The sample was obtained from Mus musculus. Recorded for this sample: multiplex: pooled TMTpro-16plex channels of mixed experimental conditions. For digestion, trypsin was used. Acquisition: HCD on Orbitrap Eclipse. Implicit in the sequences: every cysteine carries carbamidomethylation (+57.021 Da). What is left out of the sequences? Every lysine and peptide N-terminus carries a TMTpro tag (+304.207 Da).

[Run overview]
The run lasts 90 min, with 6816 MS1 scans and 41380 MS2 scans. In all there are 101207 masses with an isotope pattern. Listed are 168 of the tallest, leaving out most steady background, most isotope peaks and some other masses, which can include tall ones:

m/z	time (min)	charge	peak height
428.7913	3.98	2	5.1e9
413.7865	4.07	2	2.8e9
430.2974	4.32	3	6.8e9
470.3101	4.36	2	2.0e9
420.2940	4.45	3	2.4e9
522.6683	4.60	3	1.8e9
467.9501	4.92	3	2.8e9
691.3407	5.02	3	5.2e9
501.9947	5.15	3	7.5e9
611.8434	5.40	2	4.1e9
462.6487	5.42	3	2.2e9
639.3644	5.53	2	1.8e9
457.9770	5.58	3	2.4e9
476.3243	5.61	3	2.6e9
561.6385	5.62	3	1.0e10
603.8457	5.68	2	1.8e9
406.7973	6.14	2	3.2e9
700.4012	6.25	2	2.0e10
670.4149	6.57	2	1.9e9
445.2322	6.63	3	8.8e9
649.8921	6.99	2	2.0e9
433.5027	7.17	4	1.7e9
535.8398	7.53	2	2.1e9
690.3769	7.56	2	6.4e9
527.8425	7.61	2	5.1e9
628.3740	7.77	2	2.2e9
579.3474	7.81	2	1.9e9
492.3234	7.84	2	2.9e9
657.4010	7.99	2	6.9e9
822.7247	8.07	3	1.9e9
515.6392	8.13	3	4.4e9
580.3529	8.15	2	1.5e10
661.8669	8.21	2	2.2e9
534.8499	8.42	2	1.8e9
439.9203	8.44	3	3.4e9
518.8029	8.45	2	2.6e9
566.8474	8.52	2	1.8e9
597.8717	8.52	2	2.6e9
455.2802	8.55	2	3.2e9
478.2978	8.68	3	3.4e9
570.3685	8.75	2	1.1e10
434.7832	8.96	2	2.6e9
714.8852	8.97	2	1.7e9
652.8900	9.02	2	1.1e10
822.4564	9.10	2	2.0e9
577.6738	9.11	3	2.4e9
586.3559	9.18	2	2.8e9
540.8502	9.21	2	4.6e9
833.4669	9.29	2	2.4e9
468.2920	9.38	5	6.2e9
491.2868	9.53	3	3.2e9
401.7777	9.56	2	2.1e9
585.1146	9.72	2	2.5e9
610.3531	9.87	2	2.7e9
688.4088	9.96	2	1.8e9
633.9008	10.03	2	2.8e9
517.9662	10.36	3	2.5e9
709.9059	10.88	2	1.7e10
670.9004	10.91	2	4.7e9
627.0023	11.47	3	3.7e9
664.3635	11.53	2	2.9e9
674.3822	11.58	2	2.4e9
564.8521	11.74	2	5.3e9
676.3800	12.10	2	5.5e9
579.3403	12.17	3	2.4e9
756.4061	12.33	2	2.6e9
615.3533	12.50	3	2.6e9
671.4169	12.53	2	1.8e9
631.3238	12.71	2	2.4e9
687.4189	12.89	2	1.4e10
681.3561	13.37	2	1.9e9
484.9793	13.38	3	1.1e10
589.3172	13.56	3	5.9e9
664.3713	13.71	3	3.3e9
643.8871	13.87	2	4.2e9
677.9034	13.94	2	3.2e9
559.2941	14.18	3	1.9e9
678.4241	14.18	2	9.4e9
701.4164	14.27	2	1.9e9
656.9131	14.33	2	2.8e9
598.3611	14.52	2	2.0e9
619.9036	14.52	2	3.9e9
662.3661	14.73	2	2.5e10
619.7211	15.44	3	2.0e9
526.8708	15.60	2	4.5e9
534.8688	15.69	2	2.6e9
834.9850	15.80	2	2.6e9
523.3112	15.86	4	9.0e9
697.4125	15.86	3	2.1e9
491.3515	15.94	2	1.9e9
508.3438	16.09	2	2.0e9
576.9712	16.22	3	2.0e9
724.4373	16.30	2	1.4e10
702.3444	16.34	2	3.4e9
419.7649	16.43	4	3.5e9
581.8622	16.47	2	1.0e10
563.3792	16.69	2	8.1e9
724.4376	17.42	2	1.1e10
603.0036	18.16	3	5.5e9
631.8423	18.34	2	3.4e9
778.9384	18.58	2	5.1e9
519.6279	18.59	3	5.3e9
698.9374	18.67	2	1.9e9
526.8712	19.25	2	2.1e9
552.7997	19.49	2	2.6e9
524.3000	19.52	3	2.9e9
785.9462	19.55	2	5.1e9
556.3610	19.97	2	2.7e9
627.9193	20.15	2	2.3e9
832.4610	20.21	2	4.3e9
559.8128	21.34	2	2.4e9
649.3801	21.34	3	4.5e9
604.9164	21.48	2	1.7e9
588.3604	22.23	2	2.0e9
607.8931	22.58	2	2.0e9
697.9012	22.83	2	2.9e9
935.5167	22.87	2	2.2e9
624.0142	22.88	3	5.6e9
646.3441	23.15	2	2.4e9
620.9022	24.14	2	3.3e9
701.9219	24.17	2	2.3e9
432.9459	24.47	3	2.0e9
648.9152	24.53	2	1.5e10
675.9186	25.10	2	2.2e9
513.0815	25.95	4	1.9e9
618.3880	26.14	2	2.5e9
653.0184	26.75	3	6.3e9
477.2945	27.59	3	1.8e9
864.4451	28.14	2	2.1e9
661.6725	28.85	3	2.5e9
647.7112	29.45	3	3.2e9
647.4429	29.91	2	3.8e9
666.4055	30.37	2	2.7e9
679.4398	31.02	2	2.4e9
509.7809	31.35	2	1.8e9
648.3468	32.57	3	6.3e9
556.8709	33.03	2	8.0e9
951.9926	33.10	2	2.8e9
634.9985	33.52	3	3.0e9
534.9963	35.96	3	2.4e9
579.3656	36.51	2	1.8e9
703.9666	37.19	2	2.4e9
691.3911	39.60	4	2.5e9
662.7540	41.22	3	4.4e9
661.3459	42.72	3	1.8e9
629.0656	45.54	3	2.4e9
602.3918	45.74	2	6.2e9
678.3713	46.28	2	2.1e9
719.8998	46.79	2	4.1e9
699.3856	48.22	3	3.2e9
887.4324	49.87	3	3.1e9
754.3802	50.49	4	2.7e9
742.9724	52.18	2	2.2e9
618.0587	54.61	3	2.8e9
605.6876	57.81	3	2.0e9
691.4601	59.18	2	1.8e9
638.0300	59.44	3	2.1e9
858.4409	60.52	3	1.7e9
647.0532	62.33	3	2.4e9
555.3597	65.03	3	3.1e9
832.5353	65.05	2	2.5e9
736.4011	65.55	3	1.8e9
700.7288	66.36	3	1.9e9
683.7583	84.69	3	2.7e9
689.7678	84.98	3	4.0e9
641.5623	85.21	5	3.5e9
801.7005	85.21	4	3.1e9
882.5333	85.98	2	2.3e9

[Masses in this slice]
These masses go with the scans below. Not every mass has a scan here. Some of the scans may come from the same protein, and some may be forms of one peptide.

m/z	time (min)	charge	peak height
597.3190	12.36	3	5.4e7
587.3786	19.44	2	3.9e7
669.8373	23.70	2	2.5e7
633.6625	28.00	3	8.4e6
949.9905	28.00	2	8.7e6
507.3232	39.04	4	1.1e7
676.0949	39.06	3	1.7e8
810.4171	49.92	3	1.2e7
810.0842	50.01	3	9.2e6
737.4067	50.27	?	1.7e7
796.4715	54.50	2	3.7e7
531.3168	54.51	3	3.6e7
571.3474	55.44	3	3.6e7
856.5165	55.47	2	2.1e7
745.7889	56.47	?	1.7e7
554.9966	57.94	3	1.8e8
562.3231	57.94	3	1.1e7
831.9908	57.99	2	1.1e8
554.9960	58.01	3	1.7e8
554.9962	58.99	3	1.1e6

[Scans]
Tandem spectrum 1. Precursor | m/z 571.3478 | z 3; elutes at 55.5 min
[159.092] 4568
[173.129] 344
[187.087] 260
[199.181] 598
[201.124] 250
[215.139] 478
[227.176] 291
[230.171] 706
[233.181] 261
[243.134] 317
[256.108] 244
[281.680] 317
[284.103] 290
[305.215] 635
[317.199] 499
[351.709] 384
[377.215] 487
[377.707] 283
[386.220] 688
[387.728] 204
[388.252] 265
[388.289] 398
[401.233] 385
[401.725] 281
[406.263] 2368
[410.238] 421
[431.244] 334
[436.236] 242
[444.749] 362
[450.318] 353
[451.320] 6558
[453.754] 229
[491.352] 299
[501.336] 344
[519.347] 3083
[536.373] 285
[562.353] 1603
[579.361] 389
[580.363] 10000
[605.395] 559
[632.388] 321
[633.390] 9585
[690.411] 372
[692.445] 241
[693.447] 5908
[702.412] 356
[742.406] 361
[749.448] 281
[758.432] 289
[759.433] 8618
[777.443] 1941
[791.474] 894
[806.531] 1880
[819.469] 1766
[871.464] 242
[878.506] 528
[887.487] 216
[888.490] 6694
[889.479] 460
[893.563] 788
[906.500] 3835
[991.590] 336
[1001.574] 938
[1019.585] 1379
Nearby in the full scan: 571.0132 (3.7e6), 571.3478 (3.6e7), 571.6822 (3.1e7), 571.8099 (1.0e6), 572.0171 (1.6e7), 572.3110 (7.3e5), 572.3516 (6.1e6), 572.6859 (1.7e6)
Candidate sequences:
#1 TINWSLLEK (very high)
Fragment ions:
[159.092] 4568 [immonium W]
[173.129] 344 [int(SL-28)]
[187.087] 260 [unassigned]
[199.181] 598 [int(LL-28)]
[201.124] 250 [int(SL)]
[215.139] 478 [int(LE-28)]
[227.176] 291 [int(LL)]
[230.171] 706 [unassigned]
[233.181] 261 [unassigned]
[243.134] 317 [int(LE)]
[256.108] 244 [unassigned]
[281.680] 317 [y2-18^2+]
[284.103] 290 [unassigned]
[305.215] 635 [intact tag]
[317.199] 499 [unassigned]
[351.709] 384 [unassigned]
[377.215] 487 [unassigned]
[377.707] 283 [unassigned]
[386.220] 688 [unassigned]
[387.728] 204 [unassigned]
[388.252] 265 [unassigned]
[388.289] 398 [unassigned]
[401.233] 385 [unassigned]
[401.725] 281 [unassigned]
[406.263] 2368 [b1]
[410.238] 421 [unassigned]
[431.244] 334 [unassigned]
[436.236] 242 [unassigned]
[444.749] 362 [unassigned]
[450.318] 353 [unassigned]
[451.320] 6558 [y1]
[453.754] 229 [unassigned]
[491.352] 299 [a2]
[501.336] 344 [b2-18]
[519.347] 3083 [b2]
[536.373] 285 [unassigned]
[562.353] 1603 [y2-18]
[579.361] 389 [unassigned]
[580.363] 10000 [y2]
[605.395] 559 [a3]
[632.388] 321 [unassigned]
[633.390] 9585 [b3]
[690.411] 372 [unassigned]
[692.445] 241 [unassigned]
[693.447] 5908 [y3]
[702.412] 356 [unassigned]
[742.406] 361 [unassigned]
[749.448] 281 [unassigned]
[758.432] 289 [unassigned]
[759.433] 8618 [unassigned]
[777.443] 1941 [unassigned]
[791.474] 894 [a4]
[806.531] 1880 [y4]
[819.469] 1766 [b4]
[871.464] 242 [unassigned]
[878.506] 528 [a5]
[887.487] 216 [unassigned]
[888.490] 6694 [b5-18]
[889.479] 460 [b5-17]
[893.563] 788 [y5]
[906.500] 3835 [b5]
[991.590] 336 [a6]
[1001.574] 938 [b6-18]
[1019.585] 1379 [b6]

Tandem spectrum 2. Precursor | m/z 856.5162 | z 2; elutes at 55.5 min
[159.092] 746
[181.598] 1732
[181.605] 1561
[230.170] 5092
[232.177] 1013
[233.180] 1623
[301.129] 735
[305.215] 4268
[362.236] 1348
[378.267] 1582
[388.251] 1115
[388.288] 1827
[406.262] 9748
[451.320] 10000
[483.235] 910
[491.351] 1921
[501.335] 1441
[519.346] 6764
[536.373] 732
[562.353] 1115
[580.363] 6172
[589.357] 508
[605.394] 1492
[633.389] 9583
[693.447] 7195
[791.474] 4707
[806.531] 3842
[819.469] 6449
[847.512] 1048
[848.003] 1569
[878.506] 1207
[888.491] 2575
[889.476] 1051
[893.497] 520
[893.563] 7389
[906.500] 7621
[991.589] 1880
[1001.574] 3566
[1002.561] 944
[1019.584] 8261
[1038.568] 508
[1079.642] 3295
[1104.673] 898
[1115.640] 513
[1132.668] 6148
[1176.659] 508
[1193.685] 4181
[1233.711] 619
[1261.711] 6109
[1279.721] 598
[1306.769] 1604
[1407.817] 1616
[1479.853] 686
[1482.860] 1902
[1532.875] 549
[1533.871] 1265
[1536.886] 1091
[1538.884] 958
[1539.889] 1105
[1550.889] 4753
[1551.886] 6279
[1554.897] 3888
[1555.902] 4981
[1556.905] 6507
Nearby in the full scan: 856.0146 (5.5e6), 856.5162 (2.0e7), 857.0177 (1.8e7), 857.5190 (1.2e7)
Same neutral mass as scan 1, at another charge and at about the same time. Shared peaks include scan 1's b4, b5, b6, y1, y2, y3, y4 and y5.
Candidate sequences:
#1 TINWSLLEK (very high)
Fragment ions:
[159.092] 746 [immonium W]
[181.598] 1732 [unassigned]
[181.605] 1561 [unassigned]
[230.170] 5092 [unassigned]
[232.177] 1013 [unassigned]
[233.180] 1623 [unassigned]
[301.129] 735 [int(NW)]
[305.215] 4268 [intact tag]
[362.236] 1348 [unassigned]
[378.267] 1582 [a1]
[388.251] 1115 [unassigned]
[388.288] 1827 [unassigned]
[406.262] 9748 [b1]
[451.320] 10000 [y1]
[483.235] 910 [unassigned]
[491.351] 1921 [a2]
[501.335] 1441 [b2-18]
[519.346] 6764 [b2]
[536.373] 732 [unassigned]
[562.353] 1115 [y2-18]
[580.363] 6172 [y2]
[589.357] 508 [unassigned]
[605.394] 1492 [a3]
[633.389] 9583 [b3]
[693.447] 7195 [y3]
[791.474] 4707 [a4]
[806.531] 3842 [y4]
[819.469] 6449 [b4]
[847.512] 1048 [parent-18^2+]
[848.003] 1569 [parent-17^2+]
[878.506] 1207 [a5]
[888.491] 2575 [b5-18]
[889.476] 1051 [b5-17]
[893.497] 520 [unassigned]
[893.563] 7389 [y5]
[906.500] 7621 [b5]
[991.589] 1880 [a6]
[1001.574] 3566 [b6-18]
[1002.561] 944 [b6-17]
[1019.584] 8261 [b6]
[1038.568] 508 [unassigned]
[1079.642] 3295 [y6]
[1104.673] 898 [a7]
[1115.640] 513 [b7-17]
[1132.668] 6148 [b7]
[1176.659] 508 [y7-17]
[1193.685] 4181 [y7]
[1233.711] 619 [a8]
[1261.711] 6109 [b8]
[1279.721] 598 [unassigned]
[1306.769] 1604 [y8]
[1407.817] 1616 [unassigned]
[1479.853] 686 [unassigned]
[1482.860] 1902 [unassigned]
[1532.875] 549 [unassigned]
[1533.871] 1265 [unassigned]
[1536.886] 1091 [unassigned]
[1538.884] 958 [unassigned]
[1539.889] 1105 [unassigned]
[1550.889] 4753 [unassigned]
[1551.886] 6279 [unassigned]
[1554.897] 3888 [unassigned]
[1555.902] 4981 [unassigned]
[1556.905] 6507 [unassigned]

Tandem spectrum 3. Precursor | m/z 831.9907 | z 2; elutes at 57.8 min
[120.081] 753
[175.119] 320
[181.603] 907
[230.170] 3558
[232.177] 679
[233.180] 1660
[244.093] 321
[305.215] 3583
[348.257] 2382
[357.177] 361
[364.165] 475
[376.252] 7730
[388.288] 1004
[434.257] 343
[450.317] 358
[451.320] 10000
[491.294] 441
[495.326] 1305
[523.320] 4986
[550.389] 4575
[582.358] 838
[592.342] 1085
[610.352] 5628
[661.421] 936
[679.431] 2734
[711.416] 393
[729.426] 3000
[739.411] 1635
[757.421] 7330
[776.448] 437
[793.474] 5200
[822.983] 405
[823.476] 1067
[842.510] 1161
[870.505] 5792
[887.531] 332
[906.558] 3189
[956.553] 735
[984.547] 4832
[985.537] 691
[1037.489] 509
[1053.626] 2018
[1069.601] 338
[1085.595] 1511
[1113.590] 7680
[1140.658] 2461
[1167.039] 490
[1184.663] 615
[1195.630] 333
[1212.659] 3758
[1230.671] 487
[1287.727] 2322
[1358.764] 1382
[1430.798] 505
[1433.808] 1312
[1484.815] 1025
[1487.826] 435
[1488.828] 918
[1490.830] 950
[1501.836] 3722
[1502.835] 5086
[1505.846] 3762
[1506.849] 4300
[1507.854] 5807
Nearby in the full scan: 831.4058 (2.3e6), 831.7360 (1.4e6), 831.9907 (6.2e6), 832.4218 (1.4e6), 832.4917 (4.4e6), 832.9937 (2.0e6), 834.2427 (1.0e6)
Candidate sequences:
#1 AFSFLNEVK (very high)
Fragment ions:
[120.081] 753 [immonium F]
[175.119] 320 [unassigned]
[181.603] 907 [unassigned]
[230.170] 3558 [unassigned]
[232.177] 679 [unassigned]
[233.180] 1660 [unassigned]
[244.093] 321 [int(NE)]
[305.215] 3583 [intact tag]
[348.257] 2382 [a1]
[357.177] 361 [int(LNE)]
[364.165] 475 [unassigned]
[376.252] 7730 [b1]
[388.288] 1004 [unassigned]
[434.257] 343 [unassigned]
[450.317] 358 [unassigned]
[451.320] 10000 [y1]
[491.294] 441 [unassigned]
[495.326] 1305 [a2]
[523.320] 4986 [b2]
[550.389] 4575 [y2]
[582.358] 838 [a3]
[592.342] 1085 [b3-18]
[610.352] 5628 [b3]
[661.421] 936 [y3-18]
[679.431] 2734 [y3]
[711.416] 393 [unassigned]
[729.426] 3000 [a4]
[739.411] 1635 [b4-18]
[757.421] 7330 [b4]
[776.448] 437 [y4-17]
[793.474] 5200 [y4]
[822.983] 405 [parent-18^2+]
[823.476] 1067 [parent-17^2+]
[842.510] 1161 [a5]
[870.505] 5792 [b5]
[887.531] 332 [unassigned]
[906.558] 3189 [y5]
[956.553] 735 [a6]
[984.547] 4832 [b6]
[985.537] 691 [unassigned]
[1037.489] 509 [unassigned]
[1053.626] 2018 [y6]
[1069.601] 338 [unassigned]
[1085.595] 1511 [a7]
[1113.590] 7680 [b7]
[1140.658] 2461 [y7]
[1167.039] 490 [unassigned]
[1184.663] 615 [a8]
[1195.630] 333 [b8-17]
[1212.659] 3758 [b8]
[1230.671] 487 [unassigned]
[1287.727] 2322 [y8]
[1358.764] 1382 [unassigned]
[1430.798] 505 [unassigned]
[1433.808] 1312 [unassigned]
[1484.815] 1025 [unassigned]
[1487.826] 435 [unassigned]
[1488.828] 918 [unassigned]
[1490.830] 950 [unassigned]
[1501.836] 3722 [unassigned]
[1502.835] 5086 [unassigned]
[1505.846] 3762 [unassigned]
[1506.849] 4300 [unassigned]
[1507.854] 5807 [unassigned]

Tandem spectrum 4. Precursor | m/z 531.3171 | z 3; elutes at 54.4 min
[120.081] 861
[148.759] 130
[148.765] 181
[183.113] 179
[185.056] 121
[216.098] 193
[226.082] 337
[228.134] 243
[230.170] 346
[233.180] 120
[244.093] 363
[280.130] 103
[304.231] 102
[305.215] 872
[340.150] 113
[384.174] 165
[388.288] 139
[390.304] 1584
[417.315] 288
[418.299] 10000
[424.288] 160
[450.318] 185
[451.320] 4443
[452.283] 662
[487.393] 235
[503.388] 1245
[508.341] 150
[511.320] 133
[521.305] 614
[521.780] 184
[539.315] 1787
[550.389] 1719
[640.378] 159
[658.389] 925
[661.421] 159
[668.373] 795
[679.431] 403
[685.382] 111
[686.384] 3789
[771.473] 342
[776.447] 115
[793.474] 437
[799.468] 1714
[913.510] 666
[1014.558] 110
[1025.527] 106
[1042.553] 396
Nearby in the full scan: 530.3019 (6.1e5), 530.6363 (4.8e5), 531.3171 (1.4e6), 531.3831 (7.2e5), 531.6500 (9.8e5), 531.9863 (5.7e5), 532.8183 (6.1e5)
Relative to scan 3, this peptide measures about 71.04 Da lighter. Shared peaks include that scan's y1, y2, y3 and y4. Moved by the same mass: scan 3's b2 to 452.283 (b1 here), b3 to 539.315 (b2 here), b4 to 686.384 (b3 here), b5 to 799.468 (b4 here), b6 to 913.510 (b5 here).
Candidate sequences:
#1 FSFLNEVK (very high)
Fragment ions:
[120.081] 861 [immonium F]
[148.759] 130 [unassigned]
[148.765] 181 [unassigned]
[183.113] 179 [unassigned]
[185.056] 121 [unassigned]
[216.098] 193 [int(NE-28)]
[226.082] 337 [int(NE-18)]
[228.134] 243 [int(LN)]
[230.170] 346 [unassigned]
[233.180] 120 [unassigned]
[244.093] 363 [int(NE)]
[280.130] 103 [unassigned]
[304.231] 102 [unassigned]
[305.215] 872 [intact tag]
[340.150] 113 [unassigned]
[384.174] 165 [unassigned]
[388.288] 139 [unassigned]
[390.304] 1584 [unassigned]
[417.315] 288 [unassigned]
[418.299] 10000 [unassigned]
[424.288] 160 [a1]
[450.318] 185 [unassigned]
[451.320] 4443 [y1]
[452.283] 662 [b1]
[487.393] 235 [unassigned]
[503.388] 1245 [unassigned]
[508.341] 150 [unassigned]
[511.320] 133 [a2]
[521.305] 614 [b2-18]
[521.780] 184 [unassigned]
[539.315] 1787 [b2]
[550.389] 1719 [y2]
[640.378] 159 [unassigned]
[658.389] 925 [a3]
[661.421] 159 [y3-18]
[668.373] 795 [b3-18]
[679.431] 403 [y3]
[685.382] 111 [unassigned]
[686.384] 3789 [b3]
[771.473] 342 [a4]
[776.447] 115 [y4-17]
[793.474] 437 [y4]
[799.468] 1714 [b4]
[913.510] 666 [b5]
[1014.558] 110 [a6]
[1025.527] 106 [b6-17]
[1042.553] 396 [b6]

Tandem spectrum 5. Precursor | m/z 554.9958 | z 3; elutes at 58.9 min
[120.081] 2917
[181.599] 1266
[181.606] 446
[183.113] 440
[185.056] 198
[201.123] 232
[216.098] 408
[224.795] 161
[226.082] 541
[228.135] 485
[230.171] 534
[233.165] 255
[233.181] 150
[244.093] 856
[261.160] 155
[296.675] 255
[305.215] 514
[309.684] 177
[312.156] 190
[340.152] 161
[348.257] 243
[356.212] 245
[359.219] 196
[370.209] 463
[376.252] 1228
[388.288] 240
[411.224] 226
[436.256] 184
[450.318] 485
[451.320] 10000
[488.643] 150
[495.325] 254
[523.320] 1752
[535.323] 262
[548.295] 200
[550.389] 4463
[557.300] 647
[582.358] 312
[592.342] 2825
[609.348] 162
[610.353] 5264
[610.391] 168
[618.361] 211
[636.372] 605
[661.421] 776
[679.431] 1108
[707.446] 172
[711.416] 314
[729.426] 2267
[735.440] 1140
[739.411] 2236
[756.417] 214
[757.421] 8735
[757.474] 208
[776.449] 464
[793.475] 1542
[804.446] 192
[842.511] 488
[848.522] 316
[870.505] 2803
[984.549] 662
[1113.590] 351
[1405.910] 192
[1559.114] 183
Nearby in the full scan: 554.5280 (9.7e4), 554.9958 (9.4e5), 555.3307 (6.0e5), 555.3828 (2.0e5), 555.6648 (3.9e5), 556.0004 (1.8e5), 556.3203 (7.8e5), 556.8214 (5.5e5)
The same neutral mass as scan 3, at another charge. Recurring here: that scan's b4, b5, b6, b7, y1, y2, y3 and y4.
Candidate sequences:
#1 AFSFLNEVK (very high)
Fragment ions:
[120.081] 2917 [immonium F]
[181.599] 1266 [unassigned]
[181.606] 446 [unassigned]
[183.113] 440 [unassigned]
[185.056] 198 [unassigned]
[201.123] 232 [unassigned]
[216.098] 408 [int(NE-28)]
[224.795] 161 [unassigned]
[226.082] 541 [int(NE-18)]
[228.135] 485 [int(LN)]
[230.171] 534 [unassigned]
[233.165] 255 [int(FL-28)]
[233.181] 150 [unassigned]
[244.093] 856 [int(NE)]
[261.160] 155 [int(FL)]
[296.675] 255 [unassigned]
[305.215] 514 [intact tag]
[309.684] 177 [unassigned]
[312.156] 190 [unassigned]
[340.152] 161 [unassigned]
[348.257] 243 [a1]
[356.212] 245 [unassigned]
[359.219] 196 [unassigned]
[370.209] 463 [unassigned]
[376.252] 1228 [b1]
[388.288] 240 [unassigned]
[411.224] 226 [unassigned]
[436.256] 184 [unassigned]
[450.318] 485 [unassigned]
[451.320] 10000 [y1]
[488.643] 150 [unassigned]
[495.325] 254 [a2]
[523.320] 1752 [b2]
[535.323] 262 [unassigned]
[548.295] 200 [unassigned]
[550.389] 4463 [y2]
[557.300] 647 [unassigned]
[582.358] 312 [a3]
[592.342] 2825 [b3-18]
[609.348] 162 [unassigned]
[610.353] 5264 [b3]
[610.391] 168 [unassigned]
[618.361] 211 [unassigned]
[636.372] 605 [unassigned]
[661.421] 776 [y3-18]
[679.431] 1108 [y3]
[707.446] 172 [unassigned]
[711.416] 314 [unassigned]
[729.426] 2267 [a4]
[735.440] 1140 [unassigned]
[739.411] 2236 [b4-18]
[756.417] 214 [unassigned]
[757.421] 8735 [b4]
[757.474] 208 [unassigned]
[776.449] 464 [y4-17]
[793.475] 1542 [y4]
[804.446] 192 [unassigned]
[842.511] 488 [a5]
[848.522] 316 [unassigned]
[870.505] 2803 [b5]
[984.549] 662 [b6]
[1113.590] 351 [b7]
[1405.910] 192 [unassigned]
[1559.114] 183 [unassigned]

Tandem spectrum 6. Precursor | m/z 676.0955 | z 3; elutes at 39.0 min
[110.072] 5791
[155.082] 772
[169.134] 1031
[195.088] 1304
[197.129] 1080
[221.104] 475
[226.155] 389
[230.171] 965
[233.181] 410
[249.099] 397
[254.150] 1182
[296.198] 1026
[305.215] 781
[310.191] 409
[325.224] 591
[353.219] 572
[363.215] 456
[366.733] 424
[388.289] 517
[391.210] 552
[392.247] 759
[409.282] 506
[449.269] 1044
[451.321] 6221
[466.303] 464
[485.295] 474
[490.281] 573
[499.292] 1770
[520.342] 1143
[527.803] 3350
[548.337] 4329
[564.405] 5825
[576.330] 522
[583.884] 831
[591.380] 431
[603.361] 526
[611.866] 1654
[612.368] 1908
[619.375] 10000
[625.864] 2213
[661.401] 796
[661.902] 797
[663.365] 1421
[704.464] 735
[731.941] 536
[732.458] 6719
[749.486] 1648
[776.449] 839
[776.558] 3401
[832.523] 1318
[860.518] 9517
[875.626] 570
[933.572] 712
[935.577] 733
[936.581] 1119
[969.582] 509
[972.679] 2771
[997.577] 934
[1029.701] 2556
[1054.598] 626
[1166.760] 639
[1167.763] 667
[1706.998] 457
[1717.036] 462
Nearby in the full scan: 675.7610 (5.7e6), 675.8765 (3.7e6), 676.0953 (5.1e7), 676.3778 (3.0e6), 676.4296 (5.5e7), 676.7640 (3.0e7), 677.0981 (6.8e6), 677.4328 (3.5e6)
Candidate sequences:
#1 SGVALQHGPVVLLK (very high)
Fragment ions:
[110.072] 5791 [immonium H]
[155.082] 772 [int(GP)]
[169.134] 1031 [int(PV-28)]
[195.088] 1304 [int(HG)]
[197.129] 1080 [int(PV)]
[221.104] 475 [unassigned]
[226.155] 389 [unassigned]
[230.171] 965 [unassigned]
[233.181] 410 [unassigned]
[249.099] 397 [unassigned]
[254.150] 1182 [int(GPV)]
[296.198] 1026 [int(PVV)]
[305.215] 781 [intact tag]
[310.191] 409 [unassigned]
[325.224] 591 [unassigned]
[353.219] 572 [int(GPVV)]
[363.215] 456 [unassigned]
[366.733] 424 [unassigned]
[388.289] 517 [unassigned]
[391.210] 552 [int(HGPV)]
[392.247] 759 [b1]
[409.282] 506 [int(PVVL)]
[449.269] 1044 [b2]
[451.321] 6221 [y1]
[466.303] 464 [unassigned]
[485.295] 474 [unassigned]
[490.281] 573 [unassigned]
[499.292] 1770 [b7^2+]
[520.342] 1143 [a3]
[527.803] 3350 [b8^2+]
[548.337] 4329 [b3]
[564.405] 5825 [y2]
[576.330] 522 [b9^2+]
[583.884] 831 [y8^2+]
[591.380] 431 [a4]
[603.361] 526 [unassigned]
[611.866] 1654 [unassigned]
[612.368] 1908 [unassigned]
[619.375] 10000 [b4]
[625.864] 2213 [b10^2+]
[661.401] 796 [unassigned]
[661.902] 797 [unassigned]
[663.365] 1421 [unassigned]
[704.464] 735 [a5]
[731.941] 536 [b12^2+]
[732.458] 6719 [b5]
[749.486] 1648 [unassigned]
[776.449] 839 [unassigned]
[776.558] 3401 [y4]
[832.523] 1318 [a6]
[860.518] 9517 [b6]
[875.626] 570 [y5]
[933.572] 712 [unassigned]
[935.577] 733 [unassigned]
[936.581] 1119 [unassigned]
[969.582] 509 [a7]
[972.679] 2771 [y6]
[997.577] 934 [b7]
[1029.701] 2556 [y7]
[1054.598] 626 [b8]
[1166.760] 639 [y8]
[1167.763] 667 [y8 iso1]
[1706.998] 457 [unassigned]
[1717.036] 462 [unassigned]

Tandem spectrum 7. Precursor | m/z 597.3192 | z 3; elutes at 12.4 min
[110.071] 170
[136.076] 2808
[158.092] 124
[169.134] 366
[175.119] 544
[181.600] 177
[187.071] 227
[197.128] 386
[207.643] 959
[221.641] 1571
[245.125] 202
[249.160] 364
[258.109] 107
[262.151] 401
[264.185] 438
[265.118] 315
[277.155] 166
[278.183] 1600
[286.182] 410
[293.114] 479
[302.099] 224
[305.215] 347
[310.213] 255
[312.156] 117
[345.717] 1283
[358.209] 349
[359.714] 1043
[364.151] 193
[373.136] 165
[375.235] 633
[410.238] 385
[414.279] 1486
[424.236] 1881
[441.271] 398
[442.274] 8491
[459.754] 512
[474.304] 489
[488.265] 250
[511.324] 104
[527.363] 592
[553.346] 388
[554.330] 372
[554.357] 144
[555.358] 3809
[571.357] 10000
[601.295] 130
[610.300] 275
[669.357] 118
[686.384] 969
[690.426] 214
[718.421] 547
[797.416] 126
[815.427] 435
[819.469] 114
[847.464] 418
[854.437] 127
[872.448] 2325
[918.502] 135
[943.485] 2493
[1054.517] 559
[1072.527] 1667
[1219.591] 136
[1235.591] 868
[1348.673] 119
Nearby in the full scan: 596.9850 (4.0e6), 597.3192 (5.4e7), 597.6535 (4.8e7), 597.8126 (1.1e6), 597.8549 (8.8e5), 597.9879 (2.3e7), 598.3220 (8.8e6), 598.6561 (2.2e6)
Candidate sequences:
#1 HLYEAGEDPVLSR (very high)
Fragment ions:
[110.071] 170 [immonium H]
[136.076] 2808 [immonium Y]
[158.092] 124 [y1-17]
[169.134] 366 [int(PV-28)]
[175.119] 544 [y1]
[181.600] 177 [unassigned]
[187.071] 227 [int(GE)]
[197.128] 386 [int(PV)]
[207.643] 959 [unassigned]
[221.641] 1571 [b1^2+]
[245.125] 202 [y2-17]
[249.160] 364 [int(LY-28)]
[258.109] 107 [int(EAG)]
[262.151] 401 [y2]
[264.185] 438 [unassigned]
[265.118] 315 [int(YE-28)]
[277.155] 166 [int(LY)]
[278.183] 1600 [b2^2+]
[286.182] 410 [y5^2+]
[293.114] 479 [int(YE)]
[302.099] 224 [int(GED)]
[305.215] 347 [intact tag]
[310.213] 255 [int(PVL)]
[312.156] 117 [int(DPV)]
[345.717] 1283 [unassigned]
[358.209] 349 [y3-17]
[359.714] 1043 [b3^2+]
[364.151] 193 [int(YEA)]
[373.136] 165 [int(AGED)]
[375.235] 633 [y3]
[410.238] 385 [unassigned]
[414.279] 1486 [a1]
[424.236] 1881 [b4^2+]
[441.271] 398 [unassigned]
[442.274] 8491 [b1]
[459.754] 512 [b5^2+]
[474.304] 489 [y4]
[488.265] 250 [b6^2+]
[511.324] 104 [unassigned]
[527.363] 592 [a2]
[553.346] 388 [y5-18]
[554.330] 372 [y5-17]
[554.357] 144 [unassigned]
[555.358] 3809 [b2]
[571.357] 10000 [y5]
[601.295] 130 [b8-18^2+]
[610.300] 275 [b8^2+]
[669.357] 118 [y6-17]
[686.384] 969 [y6]
[690.426] 214 [a3]
[718.421] 547 [b3]
[797.416] 126 [y7-18]
[815.427] 435 [y7]
[819.469] 114 [a4]
[847.464] 418 [b4]
[854.437] 127 [y8-18]
[872.448] 2325 [y8]
[918.502] 135 [b5]
[943.485] 2493 [y9]
[1054.517] 559 [y10-18]
[1072.527] 1667 [y10]
[1219.591] 136 [b8]
[1235.591] 868 [y11]
[1348.673] 119 [y12]

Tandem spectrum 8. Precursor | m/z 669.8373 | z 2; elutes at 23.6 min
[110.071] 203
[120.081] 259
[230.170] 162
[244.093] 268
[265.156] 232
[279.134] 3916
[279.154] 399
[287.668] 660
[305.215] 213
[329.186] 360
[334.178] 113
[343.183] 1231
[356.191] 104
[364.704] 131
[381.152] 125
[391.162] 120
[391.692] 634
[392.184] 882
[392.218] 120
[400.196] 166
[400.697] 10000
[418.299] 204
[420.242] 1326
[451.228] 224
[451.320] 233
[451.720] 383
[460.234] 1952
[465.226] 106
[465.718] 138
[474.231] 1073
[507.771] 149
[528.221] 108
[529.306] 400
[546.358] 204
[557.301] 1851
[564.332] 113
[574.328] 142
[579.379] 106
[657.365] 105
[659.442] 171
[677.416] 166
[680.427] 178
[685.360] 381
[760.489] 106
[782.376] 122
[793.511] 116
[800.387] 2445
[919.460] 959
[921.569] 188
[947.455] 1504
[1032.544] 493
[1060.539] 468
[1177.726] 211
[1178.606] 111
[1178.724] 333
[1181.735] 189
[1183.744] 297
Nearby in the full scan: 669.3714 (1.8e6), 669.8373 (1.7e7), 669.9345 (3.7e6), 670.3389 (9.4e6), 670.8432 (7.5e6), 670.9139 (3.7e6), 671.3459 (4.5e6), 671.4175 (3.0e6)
Candidate sequences:
#1 DHQDFLPY (very high)
Fragment ions:
[110.071] 203 [immonium H]
[120.081] 259 [immonium F]
[230.170] 162 [unassigned]
[244.093] 268 [int(QD)]
[265.156] 232 [unassigned]
[279.134] 3916 [y2]
[279.154] 399 [unassigned]
[287.668] 660 [unassigned]
[305.215] 213 [intact tag]
[329.186] 360 [unassigned]
[334.178] 113 [unassigned]
[343.183] 1231 [unassigned]
[356.191] 104 [unassigned]
[364.704] 131 [unassigned]
[381.152] 125 [int(HQD)]
[391.162] 120 [int(QDF)]
[391.692] 634 [b4-18^2+]
[392.184] 882 [b4-17^2+]
[392.218] 120 [y3]
[400.196] 166 [unassigned]
[400.697] 10000 [b4^2+]
[418.299] 204 [unassigned]
[420.242] 1326 [b1]
[451.228] 224 [unassigned]
[451.320] 233 [unassigned]
[451.720] 383 [unassigned]
[460.234] 1952 [unassigned]
[465.226] 106 [b5-18^2+]
[465.718] 138 [b5-17^2+]
[474.231] 1073 [b5^2+]
[507.771] 149 [unassigned]
[528.221] 108 [int(HQDF)]
[529.306] 400 [a2]
[546.358] 204 [unassigned]
[557.301] 1851 [b2]
[564.332] 113 [unassigned]
[574.328] 142 [unassigned]
[579.379] 106 [unassigned]
[657.365] 105 [a3]
[659.442] 171 [unassigned]
[677.416] 166 [unassigned]
[680.427] 178 [unassigned]
[685.360] 381 [b3]
[760.489] 106 [unassigned]
[782.376] 122 [y6]
[793.511] 116 [unassigned]
[800.387] 2445 [b4]
[919.460] 959 [a5]
[921.569] 188 [unassigned]
[947.455] 1504 [b5]
[1032.544] 493 [a6]
[1060.539] 468 [b6]
[1177.726] 211 [unassigned]
[1178.606] 111 [unassigned]
[1178.724] 333 [unassigned]
[1181.735] 189 [unassigned]
[1183.744] 297 [unassigned]

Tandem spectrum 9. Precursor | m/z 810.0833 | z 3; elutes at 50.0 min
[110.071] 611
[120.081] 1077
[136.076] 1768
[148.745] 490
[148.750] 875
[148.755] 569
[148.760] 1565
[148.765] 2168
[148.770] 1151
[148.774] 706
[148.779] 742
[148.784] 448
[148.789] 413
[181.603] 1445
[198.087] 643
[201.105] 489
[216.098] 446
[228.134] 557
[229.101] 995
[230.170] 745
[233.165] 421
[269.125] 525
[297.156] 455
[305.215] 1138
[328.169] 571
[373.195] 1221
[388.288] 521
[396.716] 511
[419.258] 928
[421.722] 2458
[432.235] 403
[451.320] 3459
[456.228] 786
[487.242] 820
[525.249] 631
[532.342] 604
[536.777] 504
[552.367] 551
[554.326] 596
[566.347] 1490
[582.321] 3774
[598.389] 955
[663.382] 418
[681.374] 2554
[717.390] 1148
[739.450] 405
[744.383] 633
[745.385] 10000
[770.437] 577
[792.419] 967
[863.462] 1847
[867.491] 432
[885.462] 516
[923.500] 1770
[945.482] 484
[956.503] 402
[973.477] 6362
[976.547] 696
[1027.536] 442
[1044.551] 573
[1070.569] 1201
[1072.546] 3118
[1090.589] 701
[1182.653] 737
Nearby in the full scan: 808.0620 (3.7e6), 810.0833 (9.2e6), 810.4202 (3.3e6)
Candidate sequences:
#1 NYYPMVQSAFIEDDK (very high)
Fragment ions:
[110.071] 611 [unassigned]
[120.081] 1077 [immonium F]
[136.076] 1768 [immonium Y]
[148.745] 490 [unassigned]
[148.750] 875 [unassigned]
[148.755] 569 [unassigned]
[148.760] 1565 [unassigned]
[148.765] 2168 [unassigned]
[148.770] 1151 [unassigned]
[148.774] 706 [unassigned]
[148.779] 742 [unassigned]
[148.784] 448 [unassigned]
[148.789] 413 [unassigned]
[181.603] 1445 [unassigned]
[198.087] 643 [int(QS-18)]
[201.105] 489 [int(PM-28)]
[216.098] 446 [int(QS)]
[228.134] 557 [int(VQ)]
[229.101] 995 [int(PM)]
[230.170] 745 [unassigned]
[233.165] 421 [unassigned]
[269.125] 525 [unassigned]
[297.156] 455 [unassigned]
[305.215] 1138 [intact tag]
[328.169] 571 [int(PMV)]
[373.195] 1221 [unassigned]
[388.288] 521 [unassigned]
[396.716] 511 [unassigned]
[419.258] 928 [b1]
[421.722] 2458 [unassigned]
[432.235] 403 [unassigned]
[451.320] 3459 [y1]
[456.228] 786 [int(PMVQ)]
[487.242] 820 [unassigned]
[525.249] 631 [unassigned]
[532.342] 604 [unassigned]
[536.777] 504 [unassigned]
[552.367] 551 [unassigned]
[554.326] 596 [a2]
[566.347] 1490 [y2]
[582.321] 3774 [b2]
[598.389] 955 [unassigned]
[663.382] 418 [unassigned]
[681.374] 2554 [y3]
[717.390] 1148 [a3]
[739.450] 405 [unassigned]
[744.383] 633 [unassigned]
[745.385] 10000 [b3]
[770.437] 577 [unassigned]
[792.419] 967 [unassigned]
[863.462] 1847 [unassigned]
[867.491] 432 [unassigned]
[885.462] 516 [unassigned]
[923.500] 1770 [y5]
[945.482] 484 [a5]
[956.503] 402 [unassigned]
[973.477] 6362 [b5]
[976.547] 696 [unassigned]
[1027.536] 442 [unassigned]
[1044.551] 573 [a6]
[1070.569] 1201 [y6]
[1072.546] 3118 [b6]
[1090.589] 701 [unassigned]
[1182.653] 737 [unassigned]

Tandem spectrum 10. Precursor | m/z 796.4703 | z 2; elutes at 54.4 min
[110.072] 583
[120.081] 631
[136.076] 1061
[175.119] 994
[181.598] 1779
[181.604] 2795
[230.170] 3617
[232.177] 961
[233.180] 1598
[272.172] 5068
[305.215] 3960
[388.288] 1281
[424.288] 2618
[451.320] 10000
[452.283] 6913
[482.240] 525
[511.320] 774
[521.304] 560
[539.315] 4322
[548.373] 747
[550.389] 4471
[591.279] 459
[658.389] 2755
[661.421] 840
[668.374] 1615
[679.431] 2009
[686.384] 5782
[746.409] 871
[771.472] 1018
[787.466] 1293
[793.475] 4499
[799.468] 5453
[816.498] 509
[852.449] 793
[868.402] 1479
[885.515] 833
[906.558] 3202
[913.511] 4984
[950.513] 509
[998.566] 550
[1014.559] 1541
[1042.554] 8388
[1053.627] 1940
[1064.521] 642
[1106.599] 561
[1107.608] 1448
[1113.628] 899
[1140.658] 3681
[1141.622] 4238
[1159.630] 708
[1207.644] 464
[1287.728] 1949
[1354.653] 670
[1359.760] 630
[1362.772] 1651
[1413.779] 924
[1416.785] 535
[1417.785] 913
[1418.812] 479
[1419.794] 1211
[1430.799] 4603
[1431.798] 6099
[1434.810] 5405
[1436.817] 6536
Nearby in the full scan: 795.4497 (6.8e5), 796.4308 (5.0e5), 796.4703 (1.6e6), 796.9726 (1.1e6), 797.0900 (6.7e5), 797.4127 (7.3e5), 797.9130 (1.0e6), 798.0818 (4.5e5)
Same neutral mass as scan 4, in a different charge state and at about the same time. Shared peaks include scan 4's b3, b4, b5, b6, y1, y2, y3 and y4.
Candidate sequences:
#1 FSFLNEVK (very high)
Fragment ions:
[110.072] 583 [unassigned]
[120.081] 631 [immonium F]
[136.076] 1061 [unassigned]
[175.119] 994 [unassigned]
[181.598] 1779 [unassigned]
[181.604] 2795 [unassigned]
[230.170] 3617 [unassigned]
[232.177] 961 [unassigned]
[233.180] 1598 [unassigned]
[272.172] 5068 [unassigned]
[305.215] 3960 [intact tag]
[388.288] 1281 [unassigned]
[424.288] 2618 [a1]
[451.320] 10000 [y1]
[452.283] 6913 [b1]
[482.240] 525 [unassigned]
[511.320] 774 [a2]
[521.304] 560 [b2-18]
[539.315] 4322 [b2]
[548.373] 747 [unassigned]
[550.389] 4471 [y2]
[591.279] 459 [unassigned]
[658.389] 2755 [a3]
[661.421] 840 [y3-18]
[668.374] 1615 [b3-18]
[679.431] 2009 [y3]
[686.384] 5782 [b3]
[746.409] 871 [unassigned]
[771.472] 1018 [a4]
[787.466] 1293 [parent-18^2+]
[793.475] 4499 [y4]
[799.468] 5453 [b4]
[816.498] 509 [unassigned]
[852.449] 793 [unassigned]
[868.402] 1479 [unassigned]
[885.515] 833 [a5]
[906.558] 3202 [y5]
[913.511] 4984 [b5]
[950.513] 509 [unassigned]
[998.566] 550 [unassigned]
[1014.559] 1541 [a6]
[1042.554] 8388 [b6]
[1053.627] 1940 [y6]
[1064.521] 642 [unassigned]
[1106.599] 561 [unassigned]
[1107.608] 1448 [unassigned]
[1113.628] 899 [a7]
[1140.658] 3681 [y7]
[1141.622] 4238 [b7]
[1159.630] 708 [unassigned]
[1207.644] 464 [unassigned]
[1287.728] 1949 [unassigned]
[1354.653] 670 [unassigned]
[1359.760] 630 [unassigned]
[1362.772] 1651 [unassigned]
[1413.779] 924 [unassigned]
[1416.785] 535 [unassigned]
[1417.785] 913 [unassigned]
[1418.812] 479 [unassigned]
[1419.794] 1211 [unassigned]
[1430.799] 4603 [unassigned]
[1431.798] 6099 [unassigned]
[1434.810] 5405 [unassigned]
[1436.817] 6536 [unassigned]

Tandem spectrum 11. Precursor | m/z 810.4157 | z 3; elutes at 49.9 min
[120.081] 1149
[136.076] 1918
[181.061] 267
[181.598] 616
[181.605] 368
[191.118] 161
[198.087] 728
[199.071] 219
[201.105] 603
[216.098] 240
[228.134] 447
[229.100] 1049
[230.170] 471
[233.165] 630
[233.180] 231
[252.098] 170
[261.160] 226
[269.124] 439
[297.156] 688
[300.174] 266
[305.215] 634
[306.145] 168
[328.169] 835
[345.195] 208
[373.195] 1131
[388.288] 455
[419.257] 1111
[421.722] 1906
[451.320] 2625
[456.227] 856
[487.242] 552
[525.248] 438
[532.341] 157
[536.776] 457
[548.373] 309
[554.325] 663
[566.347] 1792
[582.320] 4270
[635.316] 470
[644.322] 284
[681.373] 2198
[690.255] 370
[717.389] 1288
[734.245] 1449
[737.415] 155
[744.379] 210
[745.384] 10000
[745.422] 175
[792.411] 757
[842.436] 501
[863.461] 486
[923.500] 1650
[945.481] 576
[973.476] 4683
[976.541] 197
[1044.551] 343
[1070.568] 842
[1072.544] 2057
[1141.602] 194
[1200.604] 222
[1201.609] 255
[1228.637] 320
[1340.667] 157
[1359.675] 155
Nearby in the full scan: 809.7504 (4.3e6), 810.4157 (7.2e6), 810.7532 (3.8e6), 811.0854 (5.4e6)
Candidate sequences:
#1 NYYPMVQSAFIEDDK with an M+1 precursor (very high)
Fragment ions:
[120.081] 1149 [immonium F]
[136.076] 1918 [immonium Y]
[181.061] 267 [unassigned]
[181.598] 616 [unassigned]
[181.605] 368 [unassigned]
[191.118] 161 [unassigned]
[198.087] 728 [int(QS-18)]
[199.071] 219 [unassigned]
[201.105] 603 [int(PM-28)]
[216.098] 240 [int(QS)]
[228.134] 447 [int(VQ)]
[229.100] 1049 [int(PM)]
[230.170] 471 [unassigned]
[233.165] 630 [int(FI-28)]
[233.180] 231 [unassigned]
[252.098] 170 [unassigned]
[261.160] 226 [int(FI)]
[269.124] 439 [unassigned]
[297.156] 688 [unassigned]
[300.174] 266 [unassigned]
[305.215] 634 [intact tag]
[306.145] 168 [int(SAF)]
[328.169] 835 [int(PMV)]
[345.195] 208 [unassigned]
[373.195] 1131 [unassigned]
[388.288] 455 [unassigned]
[419.257] 1111 [b1]
[421.722] 1906 [unassigned]
[451.320] 2625 [y1]
[456.227] 856 [int(PMVQ)]
[487.242] 552 [unassigned]
[525.248] 438 [unassigned]
[532.341] 157 [unassigned]
[536.776] 457 [unassigned]
[548.373] 309 [unassigned]
[554.325] 663 [a2]
[566.347] 1792 [y2]
[582.320] 4270 [b2]
[635.316] 470 [unassigned]
[644.322] 284 [unassigned]
[681.373] 2198 [y3]
[690.255] 370 [unassigned]
[717.389] 1288 [a3]
[734.245] 1449 [unassigned]
[737.415] 155 [unassigned]
[744.379] 210 [unassigned]
[745.384] 10000 [b3]
[745.422] 175 [unassigned]
[792.411] 757 [y4-18]
[842.436] 501 [b4]
[863.461] 486 [unassigned]
[923.500] 1650 [y5]
[945.481] 576 [a5]
[973.476] 4683 [b5]
[976.541] 197 [unassigned]
[1044.551] 343 [a6]
[1070.568] 842 [y6]
[1072.544] 2057 [b6]
[1141.602] 194 [y7]
[1200.604] 222 [b7]
[1201.609] 255 [b7 iso1]
[1228.637] 320 [y8]
[1340.667] 157 [b9-18]
[1359.675] 155 [unassigned]

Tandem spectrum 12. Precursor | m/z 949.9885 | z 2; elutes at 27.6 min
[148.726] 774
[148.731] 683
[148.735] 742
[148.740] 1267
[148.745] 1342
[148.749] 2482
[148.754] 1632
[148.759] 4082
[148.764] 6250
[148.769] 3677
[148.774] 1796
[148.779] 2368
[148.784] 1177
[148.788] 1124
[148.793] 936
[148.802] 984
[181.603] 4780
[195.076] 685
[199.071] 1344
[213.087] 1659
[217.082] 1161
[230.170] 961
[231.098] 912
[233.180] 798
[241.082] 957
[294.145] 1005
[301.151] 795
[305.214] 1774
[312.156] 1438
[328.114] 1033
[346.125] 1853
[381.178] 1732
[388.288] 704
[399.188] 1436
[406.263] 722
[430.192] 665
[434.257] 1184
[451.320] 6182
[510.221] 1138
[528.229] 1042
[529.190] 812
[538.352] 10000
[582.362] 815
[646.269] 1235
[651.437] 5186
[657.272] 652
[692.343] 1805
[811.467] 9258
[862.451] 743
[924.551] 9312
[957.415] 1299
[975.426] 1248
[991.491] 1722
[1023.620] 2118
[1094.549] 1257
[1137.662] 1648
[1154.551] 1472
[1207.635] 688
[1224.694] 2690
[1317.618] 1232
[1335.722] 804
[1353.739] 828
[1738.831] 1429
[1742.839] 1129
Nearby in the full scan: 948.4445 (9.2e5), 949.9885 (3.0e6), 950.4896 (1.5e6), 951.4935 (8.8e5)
Candidate sequences:
#1 EEELGEYYMK (high)
Fragment ions:
[148.726] 774 [unassigned]
[148.731] 683 [unassigned]
[148.735] 742 [unassigned]
[148.740] 1267 [unassigned]
[148.745] 1342 [unassigned]
[148.749] 2482 [unassigned]
[148.754] 1632 [unassigned]
[148.759] 4082 [unassigned]
[148.764] 6250 [unassigned]
[148.769] 3677 [unassigned]
[148.774] 1796 [unassigned]
[148.779] 2368 [unassigned]
[148.784] 1177 [unassigned]
[148.788] 1124 [unassigned]
[148.793] 936 [unassigned]
[148.802] 984 [unassigned]
[181.603] 4780 [unassigned]
[195.076] 685 [unassigned]
[199.071] 1344 [unassigned]
[213.087] 1659 [unassigned]
[217.082] 1161 [unassigned]
[230.170] 961 [unassigned]
[231.098] 912 [unassigned]
[233.180] 798 [unassigned]
[241.082] 957 [unassigned]
[294.145] 1005 [unassigned]
[301.151] 795 [unassigned]
[305.214] 1774 [intact tag]
[312.156] 1438 [unassigned]
[328.114] 1033 [unassigned]
[346.125] 1853 [unassigned]
[381.178] 1732 [unassigned]
[388.288] 704 [unassigned]
[399.188] 1436 [unassigned]
[406.263] 722 [a1]
[430.192] 665 [unassigned]
[434.257] 1184 [b1]
[451.320] 6182 [y1]
[510.221] 1138 [unassigned]
[528.229] 1042 [unassigned]
[529.190] 812 [unassigned]
[538.352] 10000 [unassigned]
[582.362] 815 [y2]
[646.269] 1235 [unassigned]
[651.437] 5186 [unassigned]
[657.272] 652 [unassigned]
[692.343] 1805 [b3]
[811.467] 9258 [unassigned]
[862.451] 743 [b5]
[924.551] 9312 [unassigned]
[957.415] 1299 [unassigned]
[975.426] 1248 [unassigned]
[991.491] 1722 [b6]
[1023.620] 2118 [unassigned]
[1094.549] 1257 [y6]
[1137.662] 1648 [unassigned]
[1154.551] 1472 [b7]
[1207.635] 688 [y7]
[1224.694] 2690 [unassigned]
[1317.618] 1232 [b8]
[1335.722] 804 [unassigned]
[1353.739] 828 [unassigned]
[1738.831] 1429 [unassigned]
[1742.839] 1129 [unassigned]

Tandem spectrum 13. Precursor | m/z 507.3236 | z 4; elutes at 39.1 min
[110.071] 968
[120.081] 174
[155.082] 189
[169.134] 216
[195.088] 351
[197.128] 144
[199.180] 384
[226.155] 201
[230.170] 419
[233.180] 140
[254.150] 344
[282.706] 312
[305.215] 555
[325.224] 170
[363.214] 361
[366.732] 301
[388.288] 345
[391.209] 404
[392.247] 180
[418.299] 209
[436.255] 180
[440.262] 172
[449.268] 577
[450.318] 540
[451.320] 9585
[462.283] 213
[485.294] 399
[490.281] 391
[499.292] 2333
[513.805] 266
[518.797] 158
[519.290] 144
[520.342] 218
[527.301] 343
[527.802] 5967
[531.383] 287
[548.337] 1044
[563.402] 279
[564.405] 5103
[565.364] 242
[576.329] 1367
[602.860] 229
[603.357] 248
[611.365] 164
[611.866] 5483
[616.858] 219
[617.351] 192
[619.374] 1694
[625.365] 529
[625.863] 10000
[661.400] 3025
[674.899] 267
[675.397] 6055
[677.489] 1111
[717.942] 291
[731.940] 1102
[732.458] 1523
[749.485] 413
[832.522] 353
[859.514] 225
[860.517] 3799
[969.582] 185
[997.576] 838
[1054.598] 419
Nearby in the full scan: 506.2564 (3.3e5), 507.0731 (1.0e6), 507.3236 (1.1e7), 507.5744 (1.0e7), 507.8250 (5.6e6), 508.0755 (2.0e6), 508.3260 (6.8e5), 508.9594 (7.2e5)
The same neutral mass as scan 6, at another charge and at about the same time. Recurring here: scan 6's b7^2+, b8, b8^2+, b9^2+, b10^2+, b12^2+, y1 and y2.
Candidate sequences:
#1 SGVALQHGPVVLLK (very high)
Fragment ions:
[110.071] 968 [immonium H]
[120.081] 174 [unassigned]
[155.082] 189 [int(GP)]
[169.134] 216 [int(PV-28)]
[195.088] 351 [int(HG)]
[197.128] 144 [int(PV)]
[199.180] 384 [unassigned]
[226.155] 201 [unassigned]
[230.170] 419 [unassigned]
[233.180] 140 [unassigned]
[254.150] 344 [int(GPV)]
[282.706] 312 [y2^2+]
[305.215] 555 [intact tag]
[325.224] 170 [unassigned]
[363.214] 361 [unassigned]
[366.732] 301 [unassigned]
[388.288] 345 [unassigned]
[391.209] 404 [int(HGPV)]
[392.247] 180 [b1]
[418.299] 209 [unassigned]
[436.255] 180 [unassigned]
[440.262] 172 [unassigned]
[449.268] 577 [b2]
[450.318] 540 [unassigned]
[451.320] 9585 [y1]
[462.283] 213 [unassigned]
[485.294] 399 [unassigned]
[490.281] 391 [unassigned]
[499.292] 2333 [b7^2+]
[513.805] 266 [unassigned]
[518.797] 158 [b8-18^2+]
[519.290] 144 [b8-17^2+]
[520.342] 218 [a3]
[527.301] 343 [unassigned]
[527.802] 5967 [b8^2+]
[531.383] 287 [unassigned]
[548.337] 1044 [b3]
[563.402] 279 [unassigned]
[564.405] 5103 [y2]
[565.364] 242 [unassigned]
[576.329] 1367 [b9^2+]
[602.860] 229 [unassigned]
[603.357] 248 [unassigned]
[611.365] 164 [unassigned]
[611.866] 5483 [unassigned]
[616.858] 219 [b10-18^2+]
[617.351] 192 [b10-17^2+]
[619.374] 1694 [b4]
[625.365] 529 [unassigned]
[625.863] 10000 [b10^2+]
[661.400] 3025 [unassigned]
[674.899] 267 [unassigned]
[675.397] 6055 [b11^2+]
[677.489] 1111 [y3]
[717.942] 291 [unassigned]
[731.940] 1102 [b12^2+]
[732.458] 1523 [b5]
[749.485] 413 [unassigned]
[832.522] 353 [a6]
[859.514] 225 [unassigned]
[860.517] 3799 [b6]
[969.582] 185 [a7]
[997.576] 838 [b7]
[1054.598] 419 [b8]

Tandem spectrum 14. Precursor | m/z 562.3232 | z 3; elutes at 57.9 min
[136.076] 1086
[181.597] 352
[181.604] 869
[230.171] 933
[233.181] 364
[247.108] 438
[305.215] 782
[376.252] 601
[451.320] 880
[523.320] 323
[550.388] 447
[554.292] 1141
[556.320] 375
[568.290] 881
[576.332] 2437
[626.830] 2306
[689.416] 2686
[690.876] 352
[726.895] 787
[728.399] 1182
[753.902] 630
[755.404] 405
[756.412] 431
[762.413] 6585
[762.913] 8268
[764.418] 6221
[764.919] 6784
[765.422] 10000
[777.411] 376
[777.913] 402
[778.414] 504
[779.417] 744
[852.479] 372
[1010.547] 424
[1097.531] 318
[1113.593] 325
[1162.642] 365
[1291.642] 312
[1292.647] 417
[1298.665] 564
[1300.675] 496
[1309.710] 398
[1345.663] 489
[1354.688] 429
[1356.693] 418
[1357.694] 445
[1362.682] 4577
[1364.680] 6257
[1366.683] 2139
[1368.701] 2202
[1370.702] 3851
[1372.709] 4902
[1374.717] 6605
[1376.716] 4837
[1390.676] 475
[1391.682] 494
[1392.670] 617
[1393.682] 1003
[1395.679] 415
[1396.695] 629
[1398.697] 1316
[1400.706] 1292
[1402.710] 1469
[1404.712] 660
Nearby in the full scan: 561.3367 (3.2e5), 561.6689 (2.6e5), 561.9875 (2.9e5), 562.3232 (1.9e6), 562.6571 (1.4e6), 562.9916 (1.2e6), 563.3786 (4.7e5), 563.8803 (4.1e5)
Candidate sequences: unidentified

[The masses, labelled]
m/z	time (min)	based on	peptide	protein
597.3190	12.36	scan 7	HLYEAGEDPVLSR	Man2b2
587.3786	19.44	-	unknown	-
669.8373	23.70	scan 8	DHQDFLPY	Man2b2
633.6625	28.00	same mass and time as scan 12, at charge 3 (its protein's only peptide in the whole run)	EEELGEYYMK	Supt5h (rests on one peptide)
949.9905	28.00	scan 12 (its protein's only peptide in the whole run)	EEELGEYYMK	Supt5h (rests on one peptide)
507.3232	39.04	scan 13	SGVALQHGPVVLLK	Man2b2
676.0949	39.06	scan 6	SGVALQHGPVVLLK	Man2b2
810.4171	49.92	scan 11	NYYPMVQSAFIEDDK with an M+1 precursor	Man2b2
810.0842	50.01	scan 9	NYYPMVQSAFIEDDK	Man2b2
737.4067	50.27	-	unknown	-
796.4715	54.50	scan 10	FSFLNEVK	Vamp7
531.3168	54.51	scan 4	FSFLNEVK	Vamp7
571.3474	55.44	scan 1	TINWSLLEK	Prkcd
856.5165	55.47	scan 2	TINWSLLEK	Prkcd
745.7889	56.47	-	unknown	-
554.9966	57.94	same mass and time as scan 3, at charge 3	AFSFLNEVK	Vamp7
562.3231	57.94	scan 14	unknown	-
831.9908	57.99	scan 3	AFSFLNEVK	Vamp7
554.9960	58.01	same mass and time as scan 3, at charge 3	AFSFLNEVK	Vamp7
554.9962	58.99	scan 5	AFSFLNEVK	Vamp7

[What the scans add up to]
- Scans 3, 4, 5 and 10: 2 peptides of Vesicle-associated membrane protein 7 (Vamp7, P70280). These scans cover residues 75-83 of its 220 residues.
- Scans 6, 7, 8, 9, 11 and 13: 4 peptides of Epididymis-specific alpha-mannosidase (Man2b2, O54782). These scans cover residues 343-350, 764-778, 848-861 and 929-941 of its 1018 residues.